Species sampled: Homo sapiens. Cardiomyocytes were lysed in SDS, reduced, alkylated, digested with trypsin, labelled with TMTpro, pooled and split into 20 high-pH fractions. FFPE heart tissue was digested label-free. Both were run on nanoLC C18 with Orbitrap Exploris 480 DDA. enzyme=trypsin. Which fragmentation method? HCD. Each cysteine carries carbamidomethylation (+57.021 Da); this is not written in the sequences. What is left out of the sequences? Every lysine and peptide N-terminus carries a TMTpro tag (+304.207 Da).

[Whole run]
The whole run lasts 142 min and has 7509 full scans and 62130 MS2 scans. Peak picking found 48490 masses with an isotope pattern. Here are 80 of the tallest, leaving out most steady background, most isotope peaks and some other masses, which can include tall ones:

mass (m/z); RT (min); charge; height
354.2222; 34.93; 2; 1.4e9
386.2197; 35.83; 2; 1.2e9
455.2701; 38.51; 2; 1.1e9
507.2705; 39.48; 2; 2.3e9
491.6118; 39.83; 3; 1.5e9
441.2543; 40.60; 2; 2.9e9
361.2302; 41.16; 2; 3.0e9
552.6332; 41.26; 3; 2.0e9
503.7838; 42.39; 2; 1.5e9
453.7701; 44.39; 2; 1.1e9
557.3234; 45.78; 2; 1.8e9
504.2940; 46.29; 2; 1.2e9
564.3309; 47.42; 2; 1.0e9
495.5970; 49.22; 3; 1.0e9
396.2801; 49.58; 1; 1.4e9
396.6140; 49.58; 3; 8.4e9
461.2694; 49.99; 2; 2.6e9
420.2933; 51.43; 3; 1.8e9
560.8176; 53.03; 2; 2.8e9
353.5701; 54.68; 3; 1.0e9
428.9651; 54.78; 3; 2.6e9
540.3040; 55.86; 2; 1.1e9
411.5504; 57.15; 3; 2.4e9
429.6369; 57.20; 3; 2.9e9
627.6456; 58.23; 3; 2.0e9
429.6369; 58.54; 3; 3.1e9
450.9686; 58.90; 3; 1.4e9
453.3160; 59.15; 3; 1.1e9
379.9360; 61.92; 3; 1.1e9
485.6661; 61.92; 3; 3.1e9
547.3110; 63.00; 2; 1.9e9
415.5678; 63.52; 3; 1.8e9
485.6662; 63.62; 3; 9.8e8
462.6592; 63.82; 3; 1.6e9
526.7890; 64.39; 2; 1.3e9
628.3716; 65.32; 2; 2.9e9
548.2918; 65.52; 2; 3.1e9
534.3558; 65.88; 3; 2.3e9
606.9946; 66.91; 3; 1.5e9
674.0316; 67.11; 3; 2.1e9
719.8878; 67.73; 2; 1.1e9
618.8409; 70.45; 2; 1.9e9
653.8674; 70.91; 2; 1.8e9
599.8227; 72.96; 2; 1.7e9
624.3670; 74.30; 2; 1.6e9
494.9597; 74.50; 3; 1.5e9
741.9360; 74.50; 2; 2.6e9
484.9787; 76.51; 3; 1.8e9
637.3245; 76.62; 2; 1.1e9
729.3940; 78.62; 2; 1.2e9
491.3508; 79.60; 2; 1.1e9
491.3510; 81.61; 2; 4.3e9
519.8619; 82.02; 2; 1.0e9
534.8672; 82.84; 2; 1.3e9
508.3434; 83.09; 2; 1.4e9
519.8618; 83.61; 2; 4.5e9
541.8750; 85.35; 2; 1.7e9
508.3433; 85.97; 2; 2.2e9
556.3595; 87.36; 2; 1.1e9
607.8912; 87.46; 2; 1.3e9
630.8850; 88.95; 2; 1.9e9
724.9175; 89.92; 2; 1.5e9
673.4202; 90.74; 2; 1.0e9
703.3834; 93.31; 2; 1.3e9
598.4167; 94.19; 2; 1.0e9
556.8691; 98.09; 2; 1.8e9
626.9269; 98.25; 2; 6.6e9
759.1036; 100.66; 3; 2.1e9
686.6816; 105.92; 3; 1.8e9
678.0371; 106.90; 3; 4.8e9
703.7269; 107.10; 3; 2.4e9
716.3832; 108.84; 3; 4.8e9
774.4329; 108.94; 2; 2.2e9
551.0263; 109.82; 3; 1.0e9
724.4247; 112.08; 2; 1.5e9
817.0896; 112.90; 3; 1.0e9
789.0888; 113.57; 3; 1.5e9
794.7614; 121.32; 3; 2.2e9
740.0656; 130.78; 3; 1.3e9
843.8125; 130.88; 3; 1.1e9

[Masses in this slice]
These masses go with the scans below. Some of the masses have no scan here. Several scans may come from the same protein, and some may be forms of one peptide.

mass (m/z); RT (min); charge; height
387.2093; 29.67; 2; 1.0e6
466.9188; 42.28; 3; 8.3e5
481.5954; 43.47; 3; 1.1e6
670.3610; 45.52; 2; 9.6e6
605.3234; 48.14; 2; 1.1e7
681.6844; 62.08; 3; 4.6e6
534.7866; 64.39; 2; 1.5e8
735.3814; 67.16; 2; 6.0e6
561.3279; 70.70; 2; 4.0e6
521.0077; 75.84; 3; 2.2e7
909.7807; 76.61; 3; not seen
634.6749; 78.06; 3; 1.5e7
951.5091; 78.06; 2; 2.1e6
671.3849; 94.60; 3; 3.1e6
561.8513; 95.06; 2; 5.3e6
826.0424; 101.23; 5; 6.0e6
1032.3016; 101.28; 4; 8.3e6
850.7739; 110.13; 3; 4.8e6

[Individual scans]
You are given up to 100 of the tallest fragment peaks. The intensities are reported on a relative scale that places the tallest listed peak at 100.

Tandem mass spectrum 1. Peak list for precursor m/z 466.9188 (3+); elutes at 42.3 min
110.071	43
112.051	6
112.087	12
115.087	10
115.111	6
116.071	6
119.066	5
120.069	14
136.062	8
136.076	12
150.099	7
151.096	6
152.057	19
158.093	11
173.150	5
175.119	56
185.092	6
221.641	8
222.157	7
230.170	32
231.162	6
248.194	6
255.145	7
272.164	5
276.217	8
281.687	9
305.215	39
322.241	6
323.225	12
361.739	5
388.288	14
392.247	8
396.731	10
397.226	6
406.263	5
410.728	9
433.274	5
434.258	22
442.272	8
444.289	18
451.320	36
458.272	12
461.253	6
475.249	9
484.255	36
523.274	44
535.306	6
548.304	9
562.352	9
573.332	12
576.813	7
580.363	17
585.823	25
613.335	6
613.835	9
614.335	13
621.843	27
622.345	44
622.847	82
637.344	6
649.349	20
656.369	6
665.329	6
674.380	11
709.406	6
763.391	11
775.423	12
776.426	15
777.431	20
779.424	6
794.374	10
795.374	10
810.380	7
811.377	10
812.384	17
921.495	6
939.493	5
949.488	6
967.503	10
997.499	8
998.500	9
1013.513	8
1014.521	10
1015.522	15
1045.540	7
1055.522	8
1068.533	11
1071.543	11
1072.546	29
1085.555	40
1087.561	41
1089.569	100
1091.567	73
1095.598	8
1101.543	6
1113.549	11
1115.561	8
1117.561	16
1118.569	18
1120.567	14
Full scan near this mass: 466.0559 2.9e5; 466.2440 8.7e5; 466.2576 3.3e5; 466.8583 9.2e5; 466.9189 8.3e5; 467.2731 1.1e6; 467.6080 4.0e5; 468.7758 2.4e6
Putative peptide: ETNNIPNHR
Match confidence: firm
Protein: Pleckstrin homology domain-containing family A member 5 (PLEKHA5, Q9HAU0)
Fragment assignments: 110.071 [immonium H] | 112.087 [immonium R-NH3] | 158.093 [y1-NH3+] | 175.119 [y1+] | 305.215 [intact tag] | 406.263 [a1+] | 434.258 [b1+] | 523.274 [y4+] | 535.306 [b2+] | 649.349 [b3+] | 763.391 [b4+]

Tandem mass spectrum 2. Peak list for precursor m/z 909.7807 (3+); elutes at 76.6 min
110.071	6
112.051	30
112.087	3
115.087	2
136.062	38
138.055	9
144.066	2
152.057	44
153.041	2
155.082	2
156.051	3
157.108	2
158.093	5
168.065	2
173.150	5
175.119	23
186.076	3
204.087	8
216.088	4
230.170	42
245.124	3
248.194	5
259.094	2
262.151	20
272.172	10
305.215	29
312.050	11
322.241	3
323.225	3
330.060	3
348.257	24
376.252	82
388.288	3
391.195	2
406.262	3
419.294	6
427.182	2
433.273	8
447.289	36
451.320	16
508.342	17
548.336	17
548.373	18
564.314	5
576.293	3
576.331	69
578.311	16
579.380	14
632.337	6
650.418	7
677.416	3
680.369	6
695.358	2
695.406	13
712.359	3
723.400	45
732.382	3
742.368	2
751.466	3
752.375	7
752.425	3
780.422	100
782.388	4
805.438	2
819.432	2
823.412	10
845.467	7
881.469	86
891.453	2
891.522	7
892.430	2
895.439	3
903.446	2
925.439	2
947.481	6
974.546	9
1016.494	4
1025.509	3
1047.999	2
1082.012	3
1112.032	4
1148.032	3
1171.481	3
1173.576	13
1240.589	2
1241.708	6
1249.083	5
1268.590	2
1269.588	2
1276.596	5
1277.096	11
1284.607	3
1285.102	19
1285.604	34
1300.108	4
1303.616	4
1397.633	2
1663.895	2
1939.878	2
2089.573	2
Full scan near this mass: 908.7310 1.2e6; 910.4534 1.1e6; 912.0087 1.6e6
Putative peptide: QMMSATAQNREPESVEQLESR as its M+2 isotope
Match confidence: fair
Runners-up: QMMSATAQN[+0.9840]REPESVEQLESR as its M+1 isotope (speculative)
A deamidated peptide is hard to tell from a heavier isotope of the unmodified one.
Protein: Sorting nexin-8 (SNX8, Q9Y5X2)
Fragment assignments (best match): 112.087 [immonium R-NH3] | 157.108 [y1-H2O+] | 158.093 [y1-NH3+] | 175.119 [y1+] | 245.124 [y2-NH3+] | 262.151 [y2+] | 305.215 [intact tag] | 391.195 [y3+] | 433.273 [b1+] | 564.314 [b2+] | 632.337 [y5+] | 695.358 [b3+] | 712.359 [b10++] | 782.388 [b4+] | 903.446 [precursor-NH3+++] | 947.481 [y8+] | 1025.509 [b7+] | 1173.576 [y10+] | 1284.607 [y11-H2O+] | 1285.604 [y11-H2O+ iso1]

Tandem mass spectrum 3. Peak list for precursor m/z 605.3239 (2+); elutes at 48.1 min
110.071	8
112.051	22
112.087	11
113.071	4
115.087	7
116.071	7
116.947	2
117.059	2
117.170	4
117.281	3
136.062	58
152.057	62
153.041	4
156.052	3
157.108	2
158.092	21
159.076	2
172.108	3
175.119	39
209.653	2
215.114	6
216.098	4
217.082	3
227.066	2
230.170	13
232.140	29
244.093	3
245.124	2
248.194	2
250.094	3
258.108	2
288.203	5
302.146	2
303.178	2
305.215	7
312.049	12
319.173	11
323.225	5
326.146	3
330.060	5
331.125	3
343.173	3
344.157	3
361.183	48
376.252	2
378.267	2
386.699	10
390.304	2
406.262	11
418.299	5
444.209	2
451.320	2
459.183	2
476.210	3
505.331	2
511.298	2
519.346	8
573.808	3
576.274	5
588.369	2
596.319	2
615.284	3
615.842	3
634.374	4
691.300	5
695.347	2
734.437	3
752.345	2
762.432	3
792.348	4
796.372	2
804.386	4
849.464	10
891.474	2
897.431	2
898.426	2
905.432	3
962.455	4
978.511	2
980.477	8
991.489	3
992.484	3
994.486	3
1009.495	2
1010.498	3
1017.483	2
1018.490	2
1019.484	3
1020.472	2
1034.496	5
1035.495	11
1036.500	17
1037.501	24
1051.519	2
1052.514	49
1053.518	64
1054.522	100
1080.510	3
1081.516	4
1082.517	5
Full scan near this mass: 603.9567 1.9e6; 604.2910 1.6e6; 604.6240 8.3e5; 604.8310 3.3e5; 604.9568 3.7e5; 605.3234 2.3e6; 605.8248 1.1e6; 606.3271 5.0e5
Putative peptide: TLSQDEGR
Match confidence: firm
Protein: Pleckstrin homology domain-containing family A member 5 (PLEKHA5, Q9HAU0)
Fragment assignments: 112.087 [immonium R-NH3] | 157.108 [y1-H2O+] | 158.092 [y1-NH3+] | 175.119 [y1+] | 215.114 [y2-NH3+] | 232.140 [y2+] | 305.215 [intact tag] | 331.125 [internal-SQD] | 343.173 [y3-H2O+] | 344.157 [y3-NH3+] | 361.183 [y3+] | 378.267 [a1+] | 406.262 [b1+] | 444.209 [internal-LSQD] | 459.183 [y4-NH3+] | 476.210 [y4+] | 519.346 [b2+] | 588.369 [b3-H2O+] | 596.319 [precursor-H2O++] | 691.300 [y6+] | 734.437 [b4+] | 804.386 [y7+] | 849.464 [b5+] | 978.511 [b6+]

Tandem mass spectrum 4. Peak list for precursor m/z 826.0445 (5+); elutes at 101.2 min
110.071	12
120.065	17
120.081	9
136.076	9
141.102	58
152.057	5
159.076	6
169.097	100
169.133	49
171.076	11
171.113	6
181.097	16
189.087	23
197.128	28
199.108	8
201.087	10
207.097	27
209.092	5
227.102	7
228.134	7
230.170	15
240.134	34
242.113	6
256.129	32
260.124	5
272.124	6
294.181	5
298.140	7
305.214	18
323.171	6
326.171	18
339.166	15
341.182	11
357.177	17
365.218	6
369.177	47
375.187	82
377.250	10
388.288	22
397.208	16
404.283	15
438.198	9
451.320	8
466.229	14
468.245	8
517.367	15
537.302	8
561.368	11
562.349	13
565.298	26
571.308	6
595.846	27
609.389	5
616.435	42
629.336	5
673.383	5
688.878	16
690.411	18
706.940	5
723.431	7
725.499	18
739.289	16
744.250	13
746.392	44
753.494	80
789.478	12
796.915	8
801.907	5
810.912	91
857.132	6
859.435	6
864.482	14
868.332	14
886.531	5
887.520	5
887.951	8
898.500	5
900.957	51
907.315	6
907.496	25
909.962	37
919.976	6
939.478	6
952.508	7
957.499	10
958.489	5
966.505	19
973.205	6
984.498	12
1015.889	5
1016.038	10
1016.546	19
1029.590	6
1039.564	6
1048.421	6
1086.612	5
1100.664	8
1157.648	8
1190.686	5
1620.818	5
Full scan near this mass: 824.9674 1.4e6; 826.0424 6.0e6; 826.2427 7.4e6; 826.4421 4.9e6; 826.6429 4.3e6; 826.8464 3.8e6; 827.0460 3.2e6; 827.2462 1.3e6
Putative peptide: VLVHPPQDGEDEPTLVQKEPVEAAPAAEPVPAST
Match confidence: firm
Protein: ATP-dependent Clp protease proteolytic subunit, mitochondrial (CLPP, Q16740)
Fragment assignments: 110.071 [immonium H] | 120.065 [y1+] | 141.102 [internal-AP-CO] | 159.076 [internal-AS] | 169.097 [internal-AP] | 169.133 [internal-PV-CO] | 171.113 [internal-PT-CO] | 181.097 [internal-PT-H2O] | 189.087 [y2-H2O+] | 197.128 [internal-PV] | 199.108 [internal-PT] | 201.087 [internal-EA] | 207.097 [y2+] | 209.092 [internal-EP-H2O] | 227.102 [internal-EP] | 228.134 [internal-VQ] | 240.134 [internal-AAP] | 256.129 [internal-PAS] | 260.124 [y3-H2O+] | 272.124 [internal-EAA] | 294.181 [internal-PVP] | 298.140 [internal-AEP] | 305.214 [intact tag] | 323.171 [internal-PPQ] | 326.171 [internal-EPV] | 357.177 [y4-H2O+] | 365.218 [internal-PVPA] | 369.177 [internal-EAAP] | 375.187 [y4+] | 377.250 [b4++] | 397.208 [internal-PVEA] | 404.283 [b1+] | 438.198 [internal-PPQD] | 466.229 [internal-PAAEP] | 468.245 [internal-PVEAA] | 517.367 [b2+] | 561.368 [internal-QK] | 562.349 [internal-KE] | 565.298 [internal-PVEAAP] | 571.308 [y6+] | 595.846 [b8++] | 616.435 [b3+] | 688.878 [b10++] | 690.411 [internal-QKE] | 725.499 [a4+] | 746.392 [b11++] | 753.494 [b4+] | 789.478 [internal-VQKE] | 801.907 [b12-H2O++] | 810.912 [b12++] | 859.435 [b13++] | 864.482 [b18+++] | 900.957 [b14-H2O++] | 907.496 [b19+++] | 909.962 [b14++] | 939.478 [y10+] | 957.499 [b15-H2O++] | 966.505 [b15++] | 1015.889 [b22+++] | 1016.038 [b16++] | 1016.546 [b16++ iso1] | 1039.564 [b23+++] | 1190.686 [b8+] | 1620.818 [b12+]

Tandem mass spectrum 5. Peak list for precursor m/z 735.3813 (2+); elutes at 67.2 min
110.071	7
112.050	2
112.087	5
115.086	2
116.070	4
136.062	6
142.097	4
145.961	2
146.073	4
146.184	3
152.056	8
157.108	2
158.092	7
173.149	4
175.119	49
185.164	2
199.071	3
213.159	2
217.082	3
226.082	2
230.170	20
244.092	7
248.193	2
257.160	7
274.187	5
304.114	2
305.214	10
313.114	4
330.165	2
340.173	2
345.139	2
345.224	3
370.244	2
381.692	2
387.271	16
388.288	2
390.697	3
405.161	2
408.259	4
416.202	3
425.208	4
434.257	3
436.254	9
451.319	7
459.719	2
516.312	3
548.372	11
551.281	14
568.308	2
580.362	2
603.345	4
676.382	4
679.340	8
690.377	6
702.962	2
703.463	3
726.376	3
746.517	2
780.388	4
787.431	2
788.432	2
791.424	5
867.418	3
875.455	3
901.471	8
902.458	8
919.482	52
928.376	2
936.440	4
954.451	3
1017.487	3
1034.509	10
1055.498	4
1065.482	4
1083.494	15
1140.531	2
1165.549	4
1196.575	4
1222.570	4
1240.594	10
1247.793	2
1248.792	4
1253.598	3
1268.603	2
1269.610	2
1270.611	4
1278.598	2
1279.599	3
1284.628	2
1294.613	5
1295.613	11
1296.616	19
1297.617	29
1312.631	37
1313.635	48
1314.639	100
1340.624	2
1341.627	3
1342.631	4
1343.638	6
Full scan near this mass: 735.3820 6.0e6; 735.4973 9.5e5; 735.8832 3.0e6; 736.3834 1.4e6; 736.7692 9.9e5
Putative peptide: MDQTSSEIVR
Match confidence: firm
Protein: DNA-directed RNA polymerase III subunit RPC3 (POLR3C, Q9BUI4)
Fragment assignments: 112.087 [immonium R-NH3] | 157.108 [y1-H2O+] | 158.092 [y1-NH3+] | 175.119 [y1+] | 257.160 [y2-NH3+] | 274.187 [y2+] | 304.114 [internal-SSE] | 305.214 [intact tag] | 330.165 [internal-SEI] | 345.139 [internal-DQT] | 370.244 [y3-NH3+] | 387.271 [y3+] | 405.161 [internal-TSSE] | 408.259 [a1+] | 436.254 [b1+] | 516.312 [y4+] | 551.281 [b2+] | 603.345 [y5+] | 679.340 [b3+] | 690.377 [y6+] | 726.376 [precursor-H2O++] | 780.388 [b4+] | 791.424 [y7+] | 867.418 [b5+] | 901.471 [y8-H2O+] | 902.458 [y8-NH3+] | 919.482 [y8+] | 936.440 [b6-H2O+] | 954.451 [b6+] | 1017.487 [y9-NH3+] | 1034.509 [y9+] | 1055.498 [a7+] | 1065.482 [b7-H2O+] | 1083.494 [b7+] | 1196.575 [b8+]

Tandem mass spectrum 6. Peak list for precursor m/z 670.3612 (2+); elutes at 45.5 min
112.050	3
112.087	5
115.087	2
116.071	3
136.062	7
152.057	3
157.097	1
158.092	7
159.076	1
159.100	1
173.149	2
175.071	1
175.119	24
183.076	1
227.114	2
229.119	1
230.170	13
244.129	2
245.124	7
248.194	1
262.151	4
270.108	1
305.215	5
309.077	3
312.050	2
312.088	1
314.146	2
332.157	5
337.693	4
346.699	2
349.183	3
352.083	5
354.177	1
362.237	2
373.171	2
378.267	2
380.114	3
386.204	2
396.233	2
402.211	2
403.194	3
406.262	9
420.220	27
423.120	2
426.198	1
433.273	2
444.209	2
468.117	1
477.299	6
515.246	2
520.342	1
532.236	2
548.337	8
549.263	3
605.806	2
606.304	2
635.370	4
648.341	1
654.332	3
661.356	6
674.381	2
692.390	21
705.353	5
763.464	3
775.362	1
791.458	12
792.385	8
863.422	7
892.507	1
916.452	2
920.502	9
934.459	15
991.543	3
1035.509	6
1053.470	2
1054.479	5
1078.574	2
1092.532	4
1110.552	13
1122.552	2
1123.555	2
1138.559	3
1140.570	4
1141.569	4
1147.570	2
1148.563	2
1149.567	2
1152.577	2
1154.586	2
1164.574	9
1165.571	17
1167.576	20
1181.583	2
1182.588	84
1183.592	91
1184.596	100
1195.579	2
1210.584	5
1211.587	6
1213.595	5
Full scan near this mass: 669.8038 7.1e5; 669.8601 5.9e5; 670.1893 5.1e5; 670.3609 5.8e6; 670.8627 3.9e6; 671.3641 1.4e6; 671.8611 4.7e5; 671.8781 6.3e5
Putative peptide: unidentified

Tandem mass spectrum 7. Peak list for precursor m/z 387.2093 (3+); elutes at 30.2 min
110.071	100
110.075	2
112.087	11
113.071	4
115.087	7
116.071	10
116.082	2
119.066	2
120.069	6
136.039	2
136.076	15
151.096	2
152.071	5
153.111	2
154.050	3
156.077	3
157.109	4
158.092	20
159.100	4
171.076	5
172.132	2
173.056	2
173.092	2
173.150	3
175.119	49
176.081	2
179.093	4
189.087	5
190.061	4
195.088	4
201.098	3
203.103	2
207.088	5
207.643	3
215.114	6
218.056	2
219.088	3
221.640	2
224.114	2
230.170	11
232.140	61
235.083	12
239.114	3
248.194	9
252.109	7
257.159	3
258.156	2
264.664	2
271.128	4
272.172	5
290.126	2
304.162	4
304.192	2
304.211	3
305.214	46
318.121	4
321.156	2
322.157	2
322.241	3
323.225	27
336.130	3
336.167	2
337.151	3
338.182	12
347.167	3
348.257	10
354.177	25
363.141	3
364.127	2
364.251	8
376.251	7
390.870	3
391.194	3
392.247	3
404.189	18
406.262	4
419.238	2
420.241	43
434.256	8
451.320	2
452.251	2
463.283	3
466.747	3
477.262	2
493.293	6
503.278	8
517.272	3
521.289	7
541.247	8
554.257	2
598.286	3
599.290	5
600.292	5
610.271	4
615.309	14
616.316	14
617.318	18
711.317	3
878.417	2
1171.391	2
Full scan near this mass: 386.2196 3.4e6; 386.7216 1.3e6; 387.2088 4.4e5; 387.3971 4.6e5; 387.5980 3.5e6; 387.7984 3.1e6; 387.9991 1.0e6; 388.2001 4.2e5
Putative peptide: none found

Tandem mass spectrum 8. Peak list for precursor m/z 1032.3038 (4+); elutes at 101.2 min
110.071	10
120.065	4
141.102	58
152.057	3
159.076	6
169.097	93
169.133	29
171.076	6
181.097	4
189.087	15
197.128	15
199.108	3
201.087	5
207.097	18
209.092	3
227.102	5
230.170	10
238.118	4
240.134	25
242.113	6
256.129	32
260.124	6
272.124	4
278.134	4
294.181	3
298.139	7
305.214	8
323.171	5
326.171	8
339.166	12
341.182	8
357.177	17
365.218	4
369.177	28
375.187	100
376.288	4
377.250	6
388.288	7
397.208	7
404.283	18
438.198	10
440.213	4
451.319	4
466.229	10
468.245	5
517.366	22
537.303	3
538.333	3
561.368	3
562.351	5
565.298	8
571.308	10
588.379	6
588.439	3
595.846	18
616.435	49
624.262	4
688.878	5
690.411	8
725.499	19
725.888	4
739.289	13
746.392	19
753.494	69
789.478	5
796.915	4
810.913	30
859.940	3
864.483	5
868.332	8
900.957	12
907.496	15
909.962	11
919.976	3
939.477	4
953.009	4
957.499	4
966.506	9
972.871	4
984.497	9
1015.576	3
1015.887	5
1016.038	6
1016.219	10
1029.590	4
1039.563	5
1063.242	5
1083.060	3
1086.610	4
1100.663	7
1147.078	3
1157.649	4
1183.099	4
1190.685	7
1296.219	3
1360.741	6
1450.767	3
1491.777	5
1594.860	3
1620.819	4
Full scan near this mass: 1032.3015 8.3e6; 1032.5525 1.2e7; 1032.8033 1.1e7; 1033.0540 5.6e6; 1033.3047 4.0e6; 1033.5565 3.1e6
The same neutral mass as scan 4, in a different charge state and at about the same time. Shared peaks include scan 4's b19+++, b22+++, b23+++, y1+, y2+, y4+, y6+ and y10+.
Putative peptide: VLVHPPQDGEDEPTLVQKEPVEAAPAAEPVPAST
Match confidence: firm
Protein: ATP-dependent Clp protease proteolytic subunit, mitochondrial (CLPP, Q16740)
Fragment assignments: 110.071 [immonium H] | 120.065 [y1+] | 141.102 [internal-AP-CO] | 159.076 [internal-AS] | 169.097 [internal-AP] | 169.133 [internal-PV-CO] | 181.097 [internal-PT-H2O] | 189.087 [y2-H2O+] | 197.128 [internal-PV] | 199.108 [internal-PT] | 201.087 [internal-EA] | 207.097 [y2+] | 209.092 [internal-EP-H2O] | 227.102 [internal-EP] | 238.118 [internal-PAS-H2O] | 240.134 [internal-AAP] | 256.129 [internal-PAS] | 260.124 [y3-H2O+] | 272.124 [internal-EAA] | 278.134 [y3+] | 294.181 [internal-PVP] | 298.139 [internal-AEP] | 305.214 [intact tag] | 323.171 [internal-PPQ] | 326.171 [internal-EPV] | 357.177 [y4-H2O+] | 365.218 [internal-PVPA] | 369.177 [internal-EAAP] | 375.187 [y4+] | 376.288 [a1+] | 377.250 [b4++] | 397.208 [internal-PVEA] | 404.283 [b1+] | 438.198 [internal-PPQD] | 466.229 [internal-PAAEP] | 468.245 [internal-PVEAA] | 517.366 [b2+] | 538.333 [b7++] | 561.368 [internal-QK] | 562.351 [internal-KE] | 565.298 [internal-PVEAAP] | 571.308 [y6+] | 588.439 [a3+] | 595.846 [b8++] | 616.435 [b3+] | 624.262 [internal-PPQDGE] | 688.878 [b10++] | 690.411 [internal-QKE] | 725.499 [a4+] | 746.392 [b11++] | 753.494 [b4+] | 789.478 [internal-VQKE] | 810.913 [b12++] | 864.483 [b18+++] | 900.957 [b14-H2O++] | 907.496 [b19+++] | 909.962 [b14++] | 939.477 [y10+] | 957.499 [b15-H2O++] | 966.506 [b15++] | 972.871 [b21+++] | 1015.887 [b22+++] | 1016.038 [b16++] | 1016.219 [b22+++ iso1] | 1039.563 [b23+++] | 1063.242 [b24+++] | 1190.685 [b8+] | 1296.219 [b18++] | 1360.741 [b19++] | 1491.777 [b11+] | 1620.819 [b12+]

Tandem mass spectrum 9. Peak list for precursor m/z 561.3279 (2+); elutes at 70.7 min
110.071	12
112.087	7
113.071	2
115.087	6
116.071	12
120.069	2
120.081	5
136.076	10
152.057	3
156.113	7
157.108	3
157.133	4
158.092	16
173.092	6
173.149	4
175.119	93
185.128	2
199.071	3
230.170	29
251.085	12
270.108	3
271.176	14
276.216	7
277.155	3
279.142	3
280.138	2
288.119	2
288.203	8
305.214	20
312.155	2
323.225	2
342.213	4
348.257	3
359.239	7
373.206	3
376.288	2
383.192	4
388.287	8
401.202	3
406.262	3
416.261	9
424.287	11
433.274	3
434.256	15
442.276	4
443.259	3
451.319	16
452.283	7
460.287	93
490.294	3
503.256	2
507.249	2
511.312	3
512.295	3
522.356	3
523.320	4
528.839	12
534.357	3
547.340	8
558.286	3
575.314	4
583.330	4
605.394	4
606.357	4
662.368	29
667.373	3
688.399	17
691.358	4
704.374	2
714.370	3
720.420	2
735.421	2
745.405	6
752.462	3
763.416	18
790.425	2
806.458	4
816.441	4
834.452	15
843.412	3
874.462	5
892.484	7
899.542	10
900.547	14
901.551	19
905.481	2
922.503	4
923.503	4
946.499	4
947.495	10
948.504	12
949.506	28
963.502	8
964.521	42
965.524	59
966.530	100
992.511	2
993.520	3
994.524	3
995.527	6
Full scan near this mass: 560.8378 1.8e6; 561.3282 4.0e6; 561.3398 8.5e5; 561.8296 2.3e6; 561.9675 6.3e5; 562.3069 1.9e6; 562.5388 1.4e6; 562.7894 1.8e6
Putative peptide: ELDTAIR
Match confidence: firm
Protein: Pleckstrin homology domain-containing family A member 5 (PLEKHA5, Q9HAU0)
Fragment assignments: 112.087 [immonium R-NH3] | 157.108 [y1-H2O+] | 158.092 [y1-NH3+] | 175.119 [y1+] | 270.108 [internal-DTA-H2O] | 271.176 [y2-NH3+] | 288.119 [internal-DTA] | 288.203 [y2+] | 305.214 [intact tag] | 342.213 [y3-NH3+] | 359.239 [y3+] | 401.202 [internal-LDTA] | 406.262 [a1+] | 434.256 [b1+] | 442.276 [y4-H2O+] | 443.259 [y4-NH3+] | 460.287 [y4+] | 547.340 [b2+] | 558.286 [y5-NH3+] | 575.314 [y5+] | 662.368 [b3+] | 688.399 [y6+] | 735.421 [a4+] | 745.405 [b4-H2O+] | 763.416 [b4+] | 806.458 [a5+] | 816.441 [b5-H2O+] | 834.452 [b5+]

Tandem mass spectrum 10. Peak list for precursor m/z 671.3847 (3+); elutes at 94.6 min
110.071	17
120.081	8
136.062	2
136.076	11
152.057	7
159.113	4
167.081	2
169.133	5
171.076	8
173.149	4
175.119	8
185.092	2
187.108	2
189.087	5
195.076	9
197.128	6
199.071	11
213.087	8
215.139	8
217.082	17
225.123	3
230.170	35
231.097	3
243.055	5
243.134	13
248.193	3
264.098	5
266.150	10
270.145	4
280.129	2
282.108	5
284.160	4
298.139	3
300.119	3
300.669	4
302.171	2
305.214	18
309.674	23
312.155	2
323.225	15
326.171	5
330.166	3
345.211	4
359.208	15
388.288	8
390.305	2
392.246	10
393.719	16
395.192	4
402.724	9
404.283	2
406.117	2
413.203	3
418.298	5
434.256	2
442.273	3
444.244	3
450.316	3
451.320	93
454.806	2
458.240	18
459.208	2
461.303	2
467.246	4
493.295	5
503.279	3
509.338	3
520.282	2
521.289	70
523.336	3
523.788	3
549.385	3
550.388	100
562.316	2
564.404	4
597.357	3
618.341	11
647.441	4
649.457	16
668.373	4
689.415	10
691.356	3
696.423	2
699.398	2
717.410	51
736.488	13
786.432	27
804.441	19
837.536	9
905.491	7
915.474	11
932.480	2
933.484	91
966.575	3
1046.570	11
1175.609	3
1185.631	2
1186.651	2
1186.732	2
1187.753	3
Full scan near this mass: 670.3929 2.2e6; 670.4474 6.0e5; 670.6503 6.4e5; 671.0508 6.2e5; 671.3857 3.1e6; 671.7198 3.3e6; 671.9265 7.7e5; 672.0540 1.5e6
Putative peptide: SEPVSEIETSVVK
Match confidence: firm
Protein: Pleckstrin homology domain-containing family A member 5 (PLEKHA5, Q9HAU0)
Fragment assignments: 159.113 [internal-VS-CO] | 169.133 [internal-PV-CO] | 171.076 [internal-TS-H2O] | 187.108 [internal-VS] | 189.087 [internal-TS] | 197.128 [internal-PV] | 199.071 [internal-SE-H2O] | 213.087 [internal-ET-H2O] | 215.139 [internal-EI-CO] | 217.082 [internal-SE] | 225.123 [internal-EI-H2O] | 231.097 [internal-ET] | 243.134 [internal-EI] | 266.150 [internal-PVS-H2O] | 284.160 [internal-PVS] | 305.214 [intact tag] | 312.155 [internal-SEI-H2O] | 326.171 [internal-EPV] | 330.166 [internal-SEI] | 392.246 [b1+] | 413.203 [internal-EPVS] | 451.320 [y1+] | 459.208 [internal-SEIE] | 493.295 [a2+] | 503.279 [b2-H2O+] | 521.289 [b2+] | 550.388 [y2+] | 618.341 [b3+] | 649.457 [y3+] | 689.415 [a4+] | 699.398 [b4-H2O+] | 717.410 [b4+] | 736.488 [y4+] | 786.432 [b5-H2O+] | 804.441 [b5+] | 837.536 [y5+] | 905.491 [a6+] | 915.474 [b6-H2O+] | 933.484 [b6+] | 966.575 [y6+] | 1046.570 [b7+] | 1175.609 [b8+]

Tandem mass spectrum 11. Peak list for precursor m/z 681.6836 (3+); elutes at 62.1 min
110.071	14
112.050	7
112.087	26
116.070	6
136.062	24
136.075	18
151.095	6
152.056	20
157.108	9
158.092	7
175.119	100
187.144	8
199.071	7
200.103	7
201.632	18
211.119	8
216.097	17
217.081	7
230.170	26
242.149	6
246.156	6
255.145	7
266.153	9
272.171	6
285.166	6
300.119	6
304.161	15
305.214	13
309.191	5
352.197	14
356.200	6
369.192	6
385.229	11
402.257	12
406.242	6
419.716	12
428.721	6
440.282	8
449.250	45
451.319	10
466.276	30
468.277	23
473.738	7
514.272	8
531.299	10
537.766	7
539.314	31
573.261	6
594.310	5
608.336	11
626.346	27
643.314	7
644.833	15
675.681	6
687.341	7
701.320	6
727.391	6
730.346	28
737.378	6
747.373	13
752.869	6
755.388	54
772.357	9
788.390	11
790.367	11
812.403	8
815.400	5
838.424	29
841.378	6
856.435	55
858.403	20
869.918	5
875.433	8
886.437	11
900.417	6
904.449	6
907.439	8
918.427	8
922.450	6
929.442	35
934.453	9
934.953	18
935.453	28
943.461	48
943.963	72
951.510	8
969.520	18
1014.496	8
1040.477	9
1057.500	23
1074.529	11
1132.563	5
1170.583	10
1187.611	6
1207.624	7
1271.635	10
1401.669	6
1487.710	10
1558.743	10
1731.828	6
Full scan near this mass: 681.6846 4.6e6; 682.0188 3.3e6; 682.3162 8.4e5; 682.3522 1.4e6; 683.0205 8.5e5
Putative peptide: YASETLQAQSEEARR
Match confidence: firm
Protein: Pre-mRNA-splicing factor ISY1 homolog (ISY1, Q9ULR0)
Fragment assignments: 112.087 [immonium R-NH3] | 136.075 [immonium Y] | 157.108 [y1-H2O+] | 158.092 [y1-NH3+] | 175.119 [y1+] | 199.071 [internal-SE-H2O] | 200.103 [internal-QA] | 201.632 [y3++] | 216.097 [internal-QS] | 217.081 [internal-SE] | 242.149 [internal-LQ] | 266.153 [y4++] | 305.214 [intact tag] | 385.229 [y3-NH3+] | 402.257 [y3+] | 440.282 [a1+] | 468.277 [b1+] | 473.738 [y8++] | 514.272 [y4-NH3+] | 531.299 [y4+] | 537.766 [y9++] | 539.314 [b2+] | 594.310 [y10++] | 608.336 [b3-H2O+] | 626.346 [b3+] | 643.314 [y5-NH3+] | 644.833 [y11++] | 675.681 [precursor-H2O+++] | 727.391 [a4+] | 730.346 [y6-NH3+] | 737.378 [b4-H2O+] | 747.373 [y6+] | 752.869 [y13++] | 755.388 [b4+] | 788.390 [y14++] | 838.424 [b5-H2O+] | 856.435 [b5+] | 858.403 [y7-NH3+] | 875.433 [y7+] | 929.442 [y8-NH3+] | 951.510 [b6-H2O+] | 969.520 [b6+] | 1057.500 [y9-NH3+] | 1074.529 [y9+] | 1170.583 [y10-NH3+] | 1187.611 [y10+] | 1271.635 [y11-NH3+] | 1487.710 [y13-NH3+] | 1558.743 [y14-NH3+]

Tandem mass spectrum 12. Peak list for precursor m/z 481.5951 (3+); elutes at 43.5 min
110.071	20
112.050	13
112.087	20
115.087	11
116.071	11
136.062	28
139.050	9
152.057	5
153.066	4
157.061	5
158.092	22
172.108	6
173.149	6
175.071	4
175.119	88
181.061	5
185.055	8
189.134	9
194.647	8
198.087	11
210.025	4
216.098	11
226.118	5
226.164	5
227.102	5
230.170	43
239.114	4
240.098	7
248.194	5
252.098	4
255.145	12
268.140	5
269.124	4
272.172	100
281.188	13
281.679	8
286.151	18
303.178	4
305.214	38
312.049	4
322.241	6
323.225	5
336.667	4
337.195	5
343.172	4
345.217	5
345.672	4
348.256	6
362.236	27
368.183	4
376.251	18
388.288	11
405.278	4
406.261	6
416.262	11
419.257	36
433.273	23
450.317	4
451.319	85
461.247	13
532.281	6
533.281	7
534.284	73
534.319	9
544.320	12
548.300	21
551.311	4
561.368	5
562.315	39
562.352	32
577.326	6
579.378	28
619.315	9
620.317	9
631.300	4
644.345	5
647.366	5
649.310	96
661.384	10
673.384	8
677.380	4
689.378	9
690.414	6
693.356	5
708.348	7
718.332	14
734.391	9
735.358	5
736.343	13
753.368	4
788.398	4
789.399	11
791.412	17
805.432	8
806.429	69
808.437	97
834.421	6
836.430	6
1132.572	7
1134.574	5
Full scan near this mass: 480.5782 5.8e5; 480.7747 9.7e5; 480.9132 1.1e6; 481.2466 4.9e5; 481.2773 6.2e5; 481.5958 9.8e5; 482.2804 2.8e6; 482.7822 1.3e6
Putative peptide: GGDDSQQK
Match confidence: firm
Protein: Pre-mRNA-splicing factor ISY1 homolog (ISY1, Q9ULR0)
Fragment assignments: 226.164 [y1++] | 281.679 [y2-NH3++] | 305.214 [intact tag] | 362.236 [b1+] | 419.257 [b2+] | 451.319 [y1+] | 534.284 [b3+] | 561.368 [y2-H2O+] | 562.352 [y2-NH3+] | 579.378 [y2+] | 631.300 [b4-H2O+] | 649.310 [b4+] | 690.414 [y3-NH3+] | 708.348 [a5+] | 718.332 [b5-H2O+] | 736.343 [b5+]

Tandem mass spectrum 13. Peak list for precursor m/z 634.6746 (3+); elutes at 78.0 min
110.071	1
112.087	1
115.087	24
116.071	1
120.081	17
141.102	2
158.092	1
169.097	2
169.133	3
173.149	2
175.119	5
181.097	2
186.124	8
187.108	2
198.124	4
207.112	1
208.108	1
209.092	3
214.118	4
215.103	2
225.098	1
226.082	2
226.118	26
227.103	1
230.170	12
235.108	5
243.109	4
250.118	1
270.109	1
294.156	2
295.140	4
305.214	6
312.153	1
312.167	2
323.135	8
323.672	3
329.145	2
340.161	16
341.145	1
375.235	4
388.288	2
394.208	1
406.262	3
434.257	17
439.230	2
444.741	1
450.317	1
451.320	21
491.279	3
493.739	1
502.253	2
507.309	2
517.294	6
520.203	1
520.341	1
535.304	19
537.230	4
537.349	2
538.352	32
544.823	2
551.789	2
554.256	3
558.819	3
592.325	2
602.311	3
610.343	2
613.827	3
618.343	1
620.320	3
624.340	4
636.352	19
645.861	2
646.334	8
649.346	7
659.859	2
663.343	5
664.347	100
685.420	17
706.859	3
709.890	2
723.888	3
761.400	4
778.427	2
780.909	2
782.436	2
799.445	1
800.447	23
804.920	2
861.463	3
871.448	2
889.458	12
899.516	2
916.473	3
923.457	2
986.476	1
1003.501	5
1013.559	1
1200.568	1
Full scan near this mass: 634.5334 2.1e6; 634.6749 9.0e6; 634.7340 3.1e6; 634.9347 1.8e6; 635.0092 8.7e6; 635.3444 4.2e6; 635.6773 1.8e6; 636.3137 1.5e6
Putative peptide: ETEPQNVDFSK
Match confidence: firm
Protein: Pleckstrin homology domain-containing family A member 5 (PLEKHA5, Q9HAU0)
Fragment assignments: 120.081 [immonium F] | 186.124 [internal-NV-CO] | 187.108 [internal-VD-CO] | 198.124 [internal-PQ-CO] | 207.112 [internal-FS-CO] | 209.092 [internal-EP-H2O] | 214.118 [internal-NV] | 215.103 [internal-VD] | 226.118 [internal-PQ] | 227.103 [internal-EP] | 235.108 [internal-FS] | 243.109 [internal-QN] | 305.214 [intact tag] | 329.145 [internal-NVD] | 340.161 [internal-PQN] | 406.262 [a1+] | 434.257 [b1+] | 439.230 [internal-PQNV] | 451.320 [y1+] | 507.309 [a2+] | 517.294 [b2-H2O+] | 520.341 [y2-H2O+] | 535.304 [b2+] | 538.352 [y2+] | 554.256 [internal-PQNVD] | 636.352 [a3+] | 646.334 [b3-H2O+] | 664.347 [b3+] | 685.420 [y3+] | 761.400 [b4+] | 782.436 [y4-H2O+] | 800.447 [y4+] | 861.463 [a5+] | 871.448 [b5-H2O+] | 889.458 [b5+] | 899.516 [y5+] | 986.476 [b6-NH3+] | 1003.501 [b6+] | 1013.559 [y6+] | 1200.568 [b8-NH3+]

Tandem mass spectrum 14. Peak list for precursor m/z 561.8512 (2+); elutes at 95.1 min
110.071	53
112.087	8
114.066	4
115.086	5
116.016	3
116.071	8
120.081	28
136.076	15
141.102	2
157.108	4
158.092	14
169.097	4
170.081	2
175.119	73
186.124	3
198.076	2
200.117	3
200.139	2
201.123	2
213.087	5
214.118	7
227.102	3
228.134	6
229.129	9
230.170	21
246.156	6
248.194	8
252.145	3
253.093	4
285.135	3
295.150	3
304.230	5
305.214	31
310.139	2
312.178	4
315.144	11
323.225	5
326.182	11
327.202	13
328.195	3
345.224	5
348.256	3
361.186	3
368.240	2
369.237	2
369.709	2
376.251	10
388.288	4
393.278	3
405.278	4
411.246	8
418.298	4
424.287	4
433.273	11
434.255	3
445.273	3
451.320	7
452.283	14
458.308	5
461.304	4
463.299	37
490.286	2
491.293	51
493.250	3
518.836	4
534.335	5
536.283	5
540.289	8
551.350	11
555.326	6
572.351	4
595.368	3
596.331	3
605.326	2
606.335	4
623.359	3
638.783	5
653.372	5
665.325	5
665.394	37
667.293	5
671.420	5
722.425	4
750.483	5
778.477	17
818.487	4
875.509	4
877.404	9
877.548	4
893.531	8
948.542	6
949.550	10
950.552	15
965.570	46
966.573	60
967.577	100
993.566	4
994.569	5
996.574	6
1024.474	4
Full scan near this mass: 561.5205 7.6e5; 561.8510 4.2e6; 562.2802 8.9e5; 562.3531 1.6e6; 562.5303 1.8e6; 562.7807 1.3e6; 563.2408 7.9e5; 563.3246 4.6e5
Putative peptide: FVNLVAR
Match confidence: firm
Protein: Sorting nexin-8 (SNX8, Q9Y5X2)
Fragment assignments: 112.087 [immonium R-NH3] | 120.081 [immonium F] | 157.108 [y1-H2O+] | 158.092 [y1-NH3+] | 175.119 [y1+] | 229.129 [y2-NH3+] | 246.156 [y2+] | 305.214 [intact tag] | 327.202 [internal-VNL] | 328.195 [y3-NH3+] | 345.224 [y3+] | 424.287 [a1+] | 452.283 [b1+] | 458.308 [y4+] | 551.350 [b2+] | 555.326 [y5-NH3+] | 572.351 [y5+] | 665.394 [b3+] | 671.420 [y6+] | 750.483 [a4+] | 778.477 [b4+] | 877.548 [b5+]

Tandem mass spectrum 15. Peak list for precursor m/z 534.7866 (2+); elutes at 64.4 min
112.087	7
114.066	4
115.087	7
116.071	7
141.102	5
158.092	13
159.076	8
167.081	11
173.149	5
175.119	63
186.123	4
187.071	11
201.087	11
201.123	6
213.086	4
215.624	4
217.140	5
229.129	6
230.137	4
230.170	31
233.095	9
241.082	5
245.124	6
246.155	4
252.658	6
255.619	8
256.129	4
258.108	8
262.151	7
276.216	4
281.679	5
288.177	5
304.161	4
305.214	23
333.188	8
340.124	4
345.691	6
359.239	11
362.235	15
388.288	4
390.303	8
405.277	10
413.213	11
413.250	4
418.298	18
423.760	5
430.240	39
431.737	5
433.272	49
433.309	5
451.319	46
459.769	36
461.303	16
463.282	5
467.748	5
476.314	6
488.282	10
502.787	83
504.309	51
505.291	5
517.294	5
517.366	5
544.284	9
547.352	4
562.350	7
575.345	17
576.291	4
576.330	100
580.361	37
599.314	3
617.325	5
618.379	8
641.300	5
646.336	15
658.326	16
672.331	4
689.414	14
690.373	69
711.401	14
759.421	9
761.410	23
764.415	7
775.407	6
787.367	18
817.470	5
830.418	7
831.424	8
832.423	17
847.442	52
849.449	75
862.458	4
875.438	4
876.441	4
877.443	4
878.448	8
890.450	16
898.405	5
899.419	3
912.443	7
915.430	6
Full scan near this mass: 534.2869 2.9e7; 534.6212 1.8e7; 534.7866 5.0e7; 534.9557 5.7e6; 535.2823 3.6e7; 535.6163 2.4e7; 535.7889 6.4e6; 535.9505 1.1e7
Putative peptide: no peptide assigned
Seems to contain ions of: QAADAEMEK/3 at m/z 534.29, with 451.319 [y1+] | 504.309 [b2+] | 575.345 [b3+] | 580.361 [y2+] | 690.373 [b4+] | 711.401 [y3+] | 761.410 [b5+] | 890.450 [b6+]

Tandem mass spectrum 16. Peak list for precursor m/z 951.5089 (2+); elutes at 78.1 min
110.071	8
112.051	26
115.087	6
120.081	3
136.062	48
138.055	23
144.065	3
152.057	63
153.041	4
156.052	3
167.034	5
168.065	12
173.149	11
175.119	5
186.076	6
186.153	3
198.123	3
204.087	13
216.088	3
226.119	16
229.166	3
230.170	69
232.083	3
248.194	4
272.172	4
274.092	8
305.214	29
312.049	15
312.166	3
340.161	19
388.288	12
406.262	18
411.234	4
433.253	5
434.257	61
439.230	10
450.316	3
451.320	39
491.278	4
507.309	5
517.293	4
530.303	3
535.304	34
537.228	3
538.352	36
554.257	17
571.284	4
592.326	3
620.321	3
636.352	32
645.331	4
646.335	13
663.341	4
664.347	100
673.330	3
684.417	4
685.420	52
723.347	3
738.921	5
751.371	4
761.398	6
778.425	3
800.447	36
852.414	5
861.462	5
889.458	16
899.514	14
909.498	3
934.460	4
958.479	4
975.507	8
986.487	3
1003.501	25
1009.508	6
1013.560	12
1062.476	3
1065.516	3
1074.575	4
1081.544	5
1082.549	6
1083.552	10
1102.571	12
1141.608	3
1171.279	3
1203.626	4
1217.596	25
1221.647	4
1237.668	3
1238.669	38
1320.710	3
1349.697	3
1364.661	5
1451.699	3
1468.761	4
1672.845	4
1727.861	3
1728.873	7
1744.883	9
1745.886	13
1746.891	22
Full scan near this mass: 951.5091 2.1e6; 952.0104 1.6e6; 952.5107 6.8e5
Same neutral mass as scan 13, at another charge and at about the same time. The peaks in common include scan 13's b5+, b6+, y1+, y2+, y3+, y4+, y5+ and y6+.
Putative peptide: ETEPQNVDFSK
Match confidence: firm
Protein: Pleckstrin homology domain-containing family A member 5 (PLEKHA5, Q9HAU0)
Fragment assignments: 120.081 [immonium F] | 198.123 [internal-PQ-CO] | 226.119 [internal-PQ] | 305.214 [intact tag] | 340.161 [internal-PQN] | 406.262 [a1+] | 434.257 [b1+] | 439.230 [internal-PQNV] | 451.320 [y1+] | 507.309 [a2+] | 517.293 [b2-H2O+] | 535.304 [b2+] | 538.352 [y2+] | 554.257 [internal-PQNVD] | 636.352 [a3+] | 646.335 [b3-H2O+] | 664.347 [b3+] | 685.420 [y3+] | 761.398 [b4+] | 800.447 [y4+] | 861.462 [a5+] | 889.458 [b5+] | 899.514 [y5+] | 975.507 [a6+] | 1003.501 [b6+] | 1013.560 [y6+] | 1074.575 [a7+] | 1102.571 [b7+] | 1141.608 [y7+] | 1217.596 [b8+] | 1221.647 [y8-NH3+] | 1238.669 [y8+] | 1349.697 [y9-H2O+] | 1364.661 [b9+] | 1451.699 [b10+] | 1468.761 [y10+]

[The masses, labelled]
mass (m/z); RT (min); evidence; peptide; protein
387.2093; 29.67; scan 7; unknown; -
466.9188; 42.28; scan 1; ETNNIPNHR; PLEKHA5
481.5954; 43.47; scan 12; GGDDSQQK; ISY1
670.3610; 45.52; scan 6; unknown; -
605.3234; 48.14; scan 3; TLSQDEGR; PLEKHA5
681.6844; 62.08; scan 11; YASETLQAQSEEARR; ISY1
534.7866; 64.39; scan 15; unknown; -
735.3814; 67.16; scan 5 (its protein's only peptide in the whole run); MDQTSSEIVR; POLR3C (rests on one peptide)
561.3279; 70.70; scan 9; ELDTAIR; PLEKHA5
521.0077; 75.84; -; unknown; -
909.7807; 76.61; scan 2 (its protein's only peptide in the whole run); QMMSATAQNREPESVEQLESR as its M+2 isotope (uncertain); SNX8 (rests on one peptide)
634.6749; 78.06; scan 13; ETEPQNVDFSK; PLEKHA5
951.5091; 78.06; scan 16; ETEPQNVDFSK; PLEKHA5
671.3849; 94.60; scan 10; SEPVSEIETSVVK; PLEKHA5
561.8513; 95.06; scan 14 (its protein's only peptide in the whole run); FVNLVAR; SNX8 (rests on one peptide)
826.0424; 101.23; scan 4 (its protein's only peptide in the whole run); VLVHPPQDGEDEPTLVQKEPVEAAPAAEPVPAST; CLPP (rests on one peptide)
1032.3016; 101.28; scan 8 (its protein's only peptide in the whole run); VLVHPPQDGEDEPTLVQKEPVEAAPAAEPVPAST; CLPP (rests on one peptide)
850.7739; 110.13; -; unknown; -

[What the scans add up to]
- Scans 1, 3, 9, 10, 13 and 16: 5 peptides of Pleckstrin homology domain-containing family A member 5 (PLEKHA5, Q9HAU0). These scans cover residues 289-297, 615-622, 828-840, 958-964 and 984-994 of its 1116 residues.
- Scans 2 and 14: 2 peptides of Sorting nexin-8 (SNX8, Q9Y5X2). These scans cover residues 155-161 and 355-375 of its 465 residues.
- Scans 11 and 12: 2 peptides of Pre-mRNA-splicing factor ISY1 homolog (ISY1, Q9ULR0). These scans cover residues 231-238 and 267-281 of its 285 residues.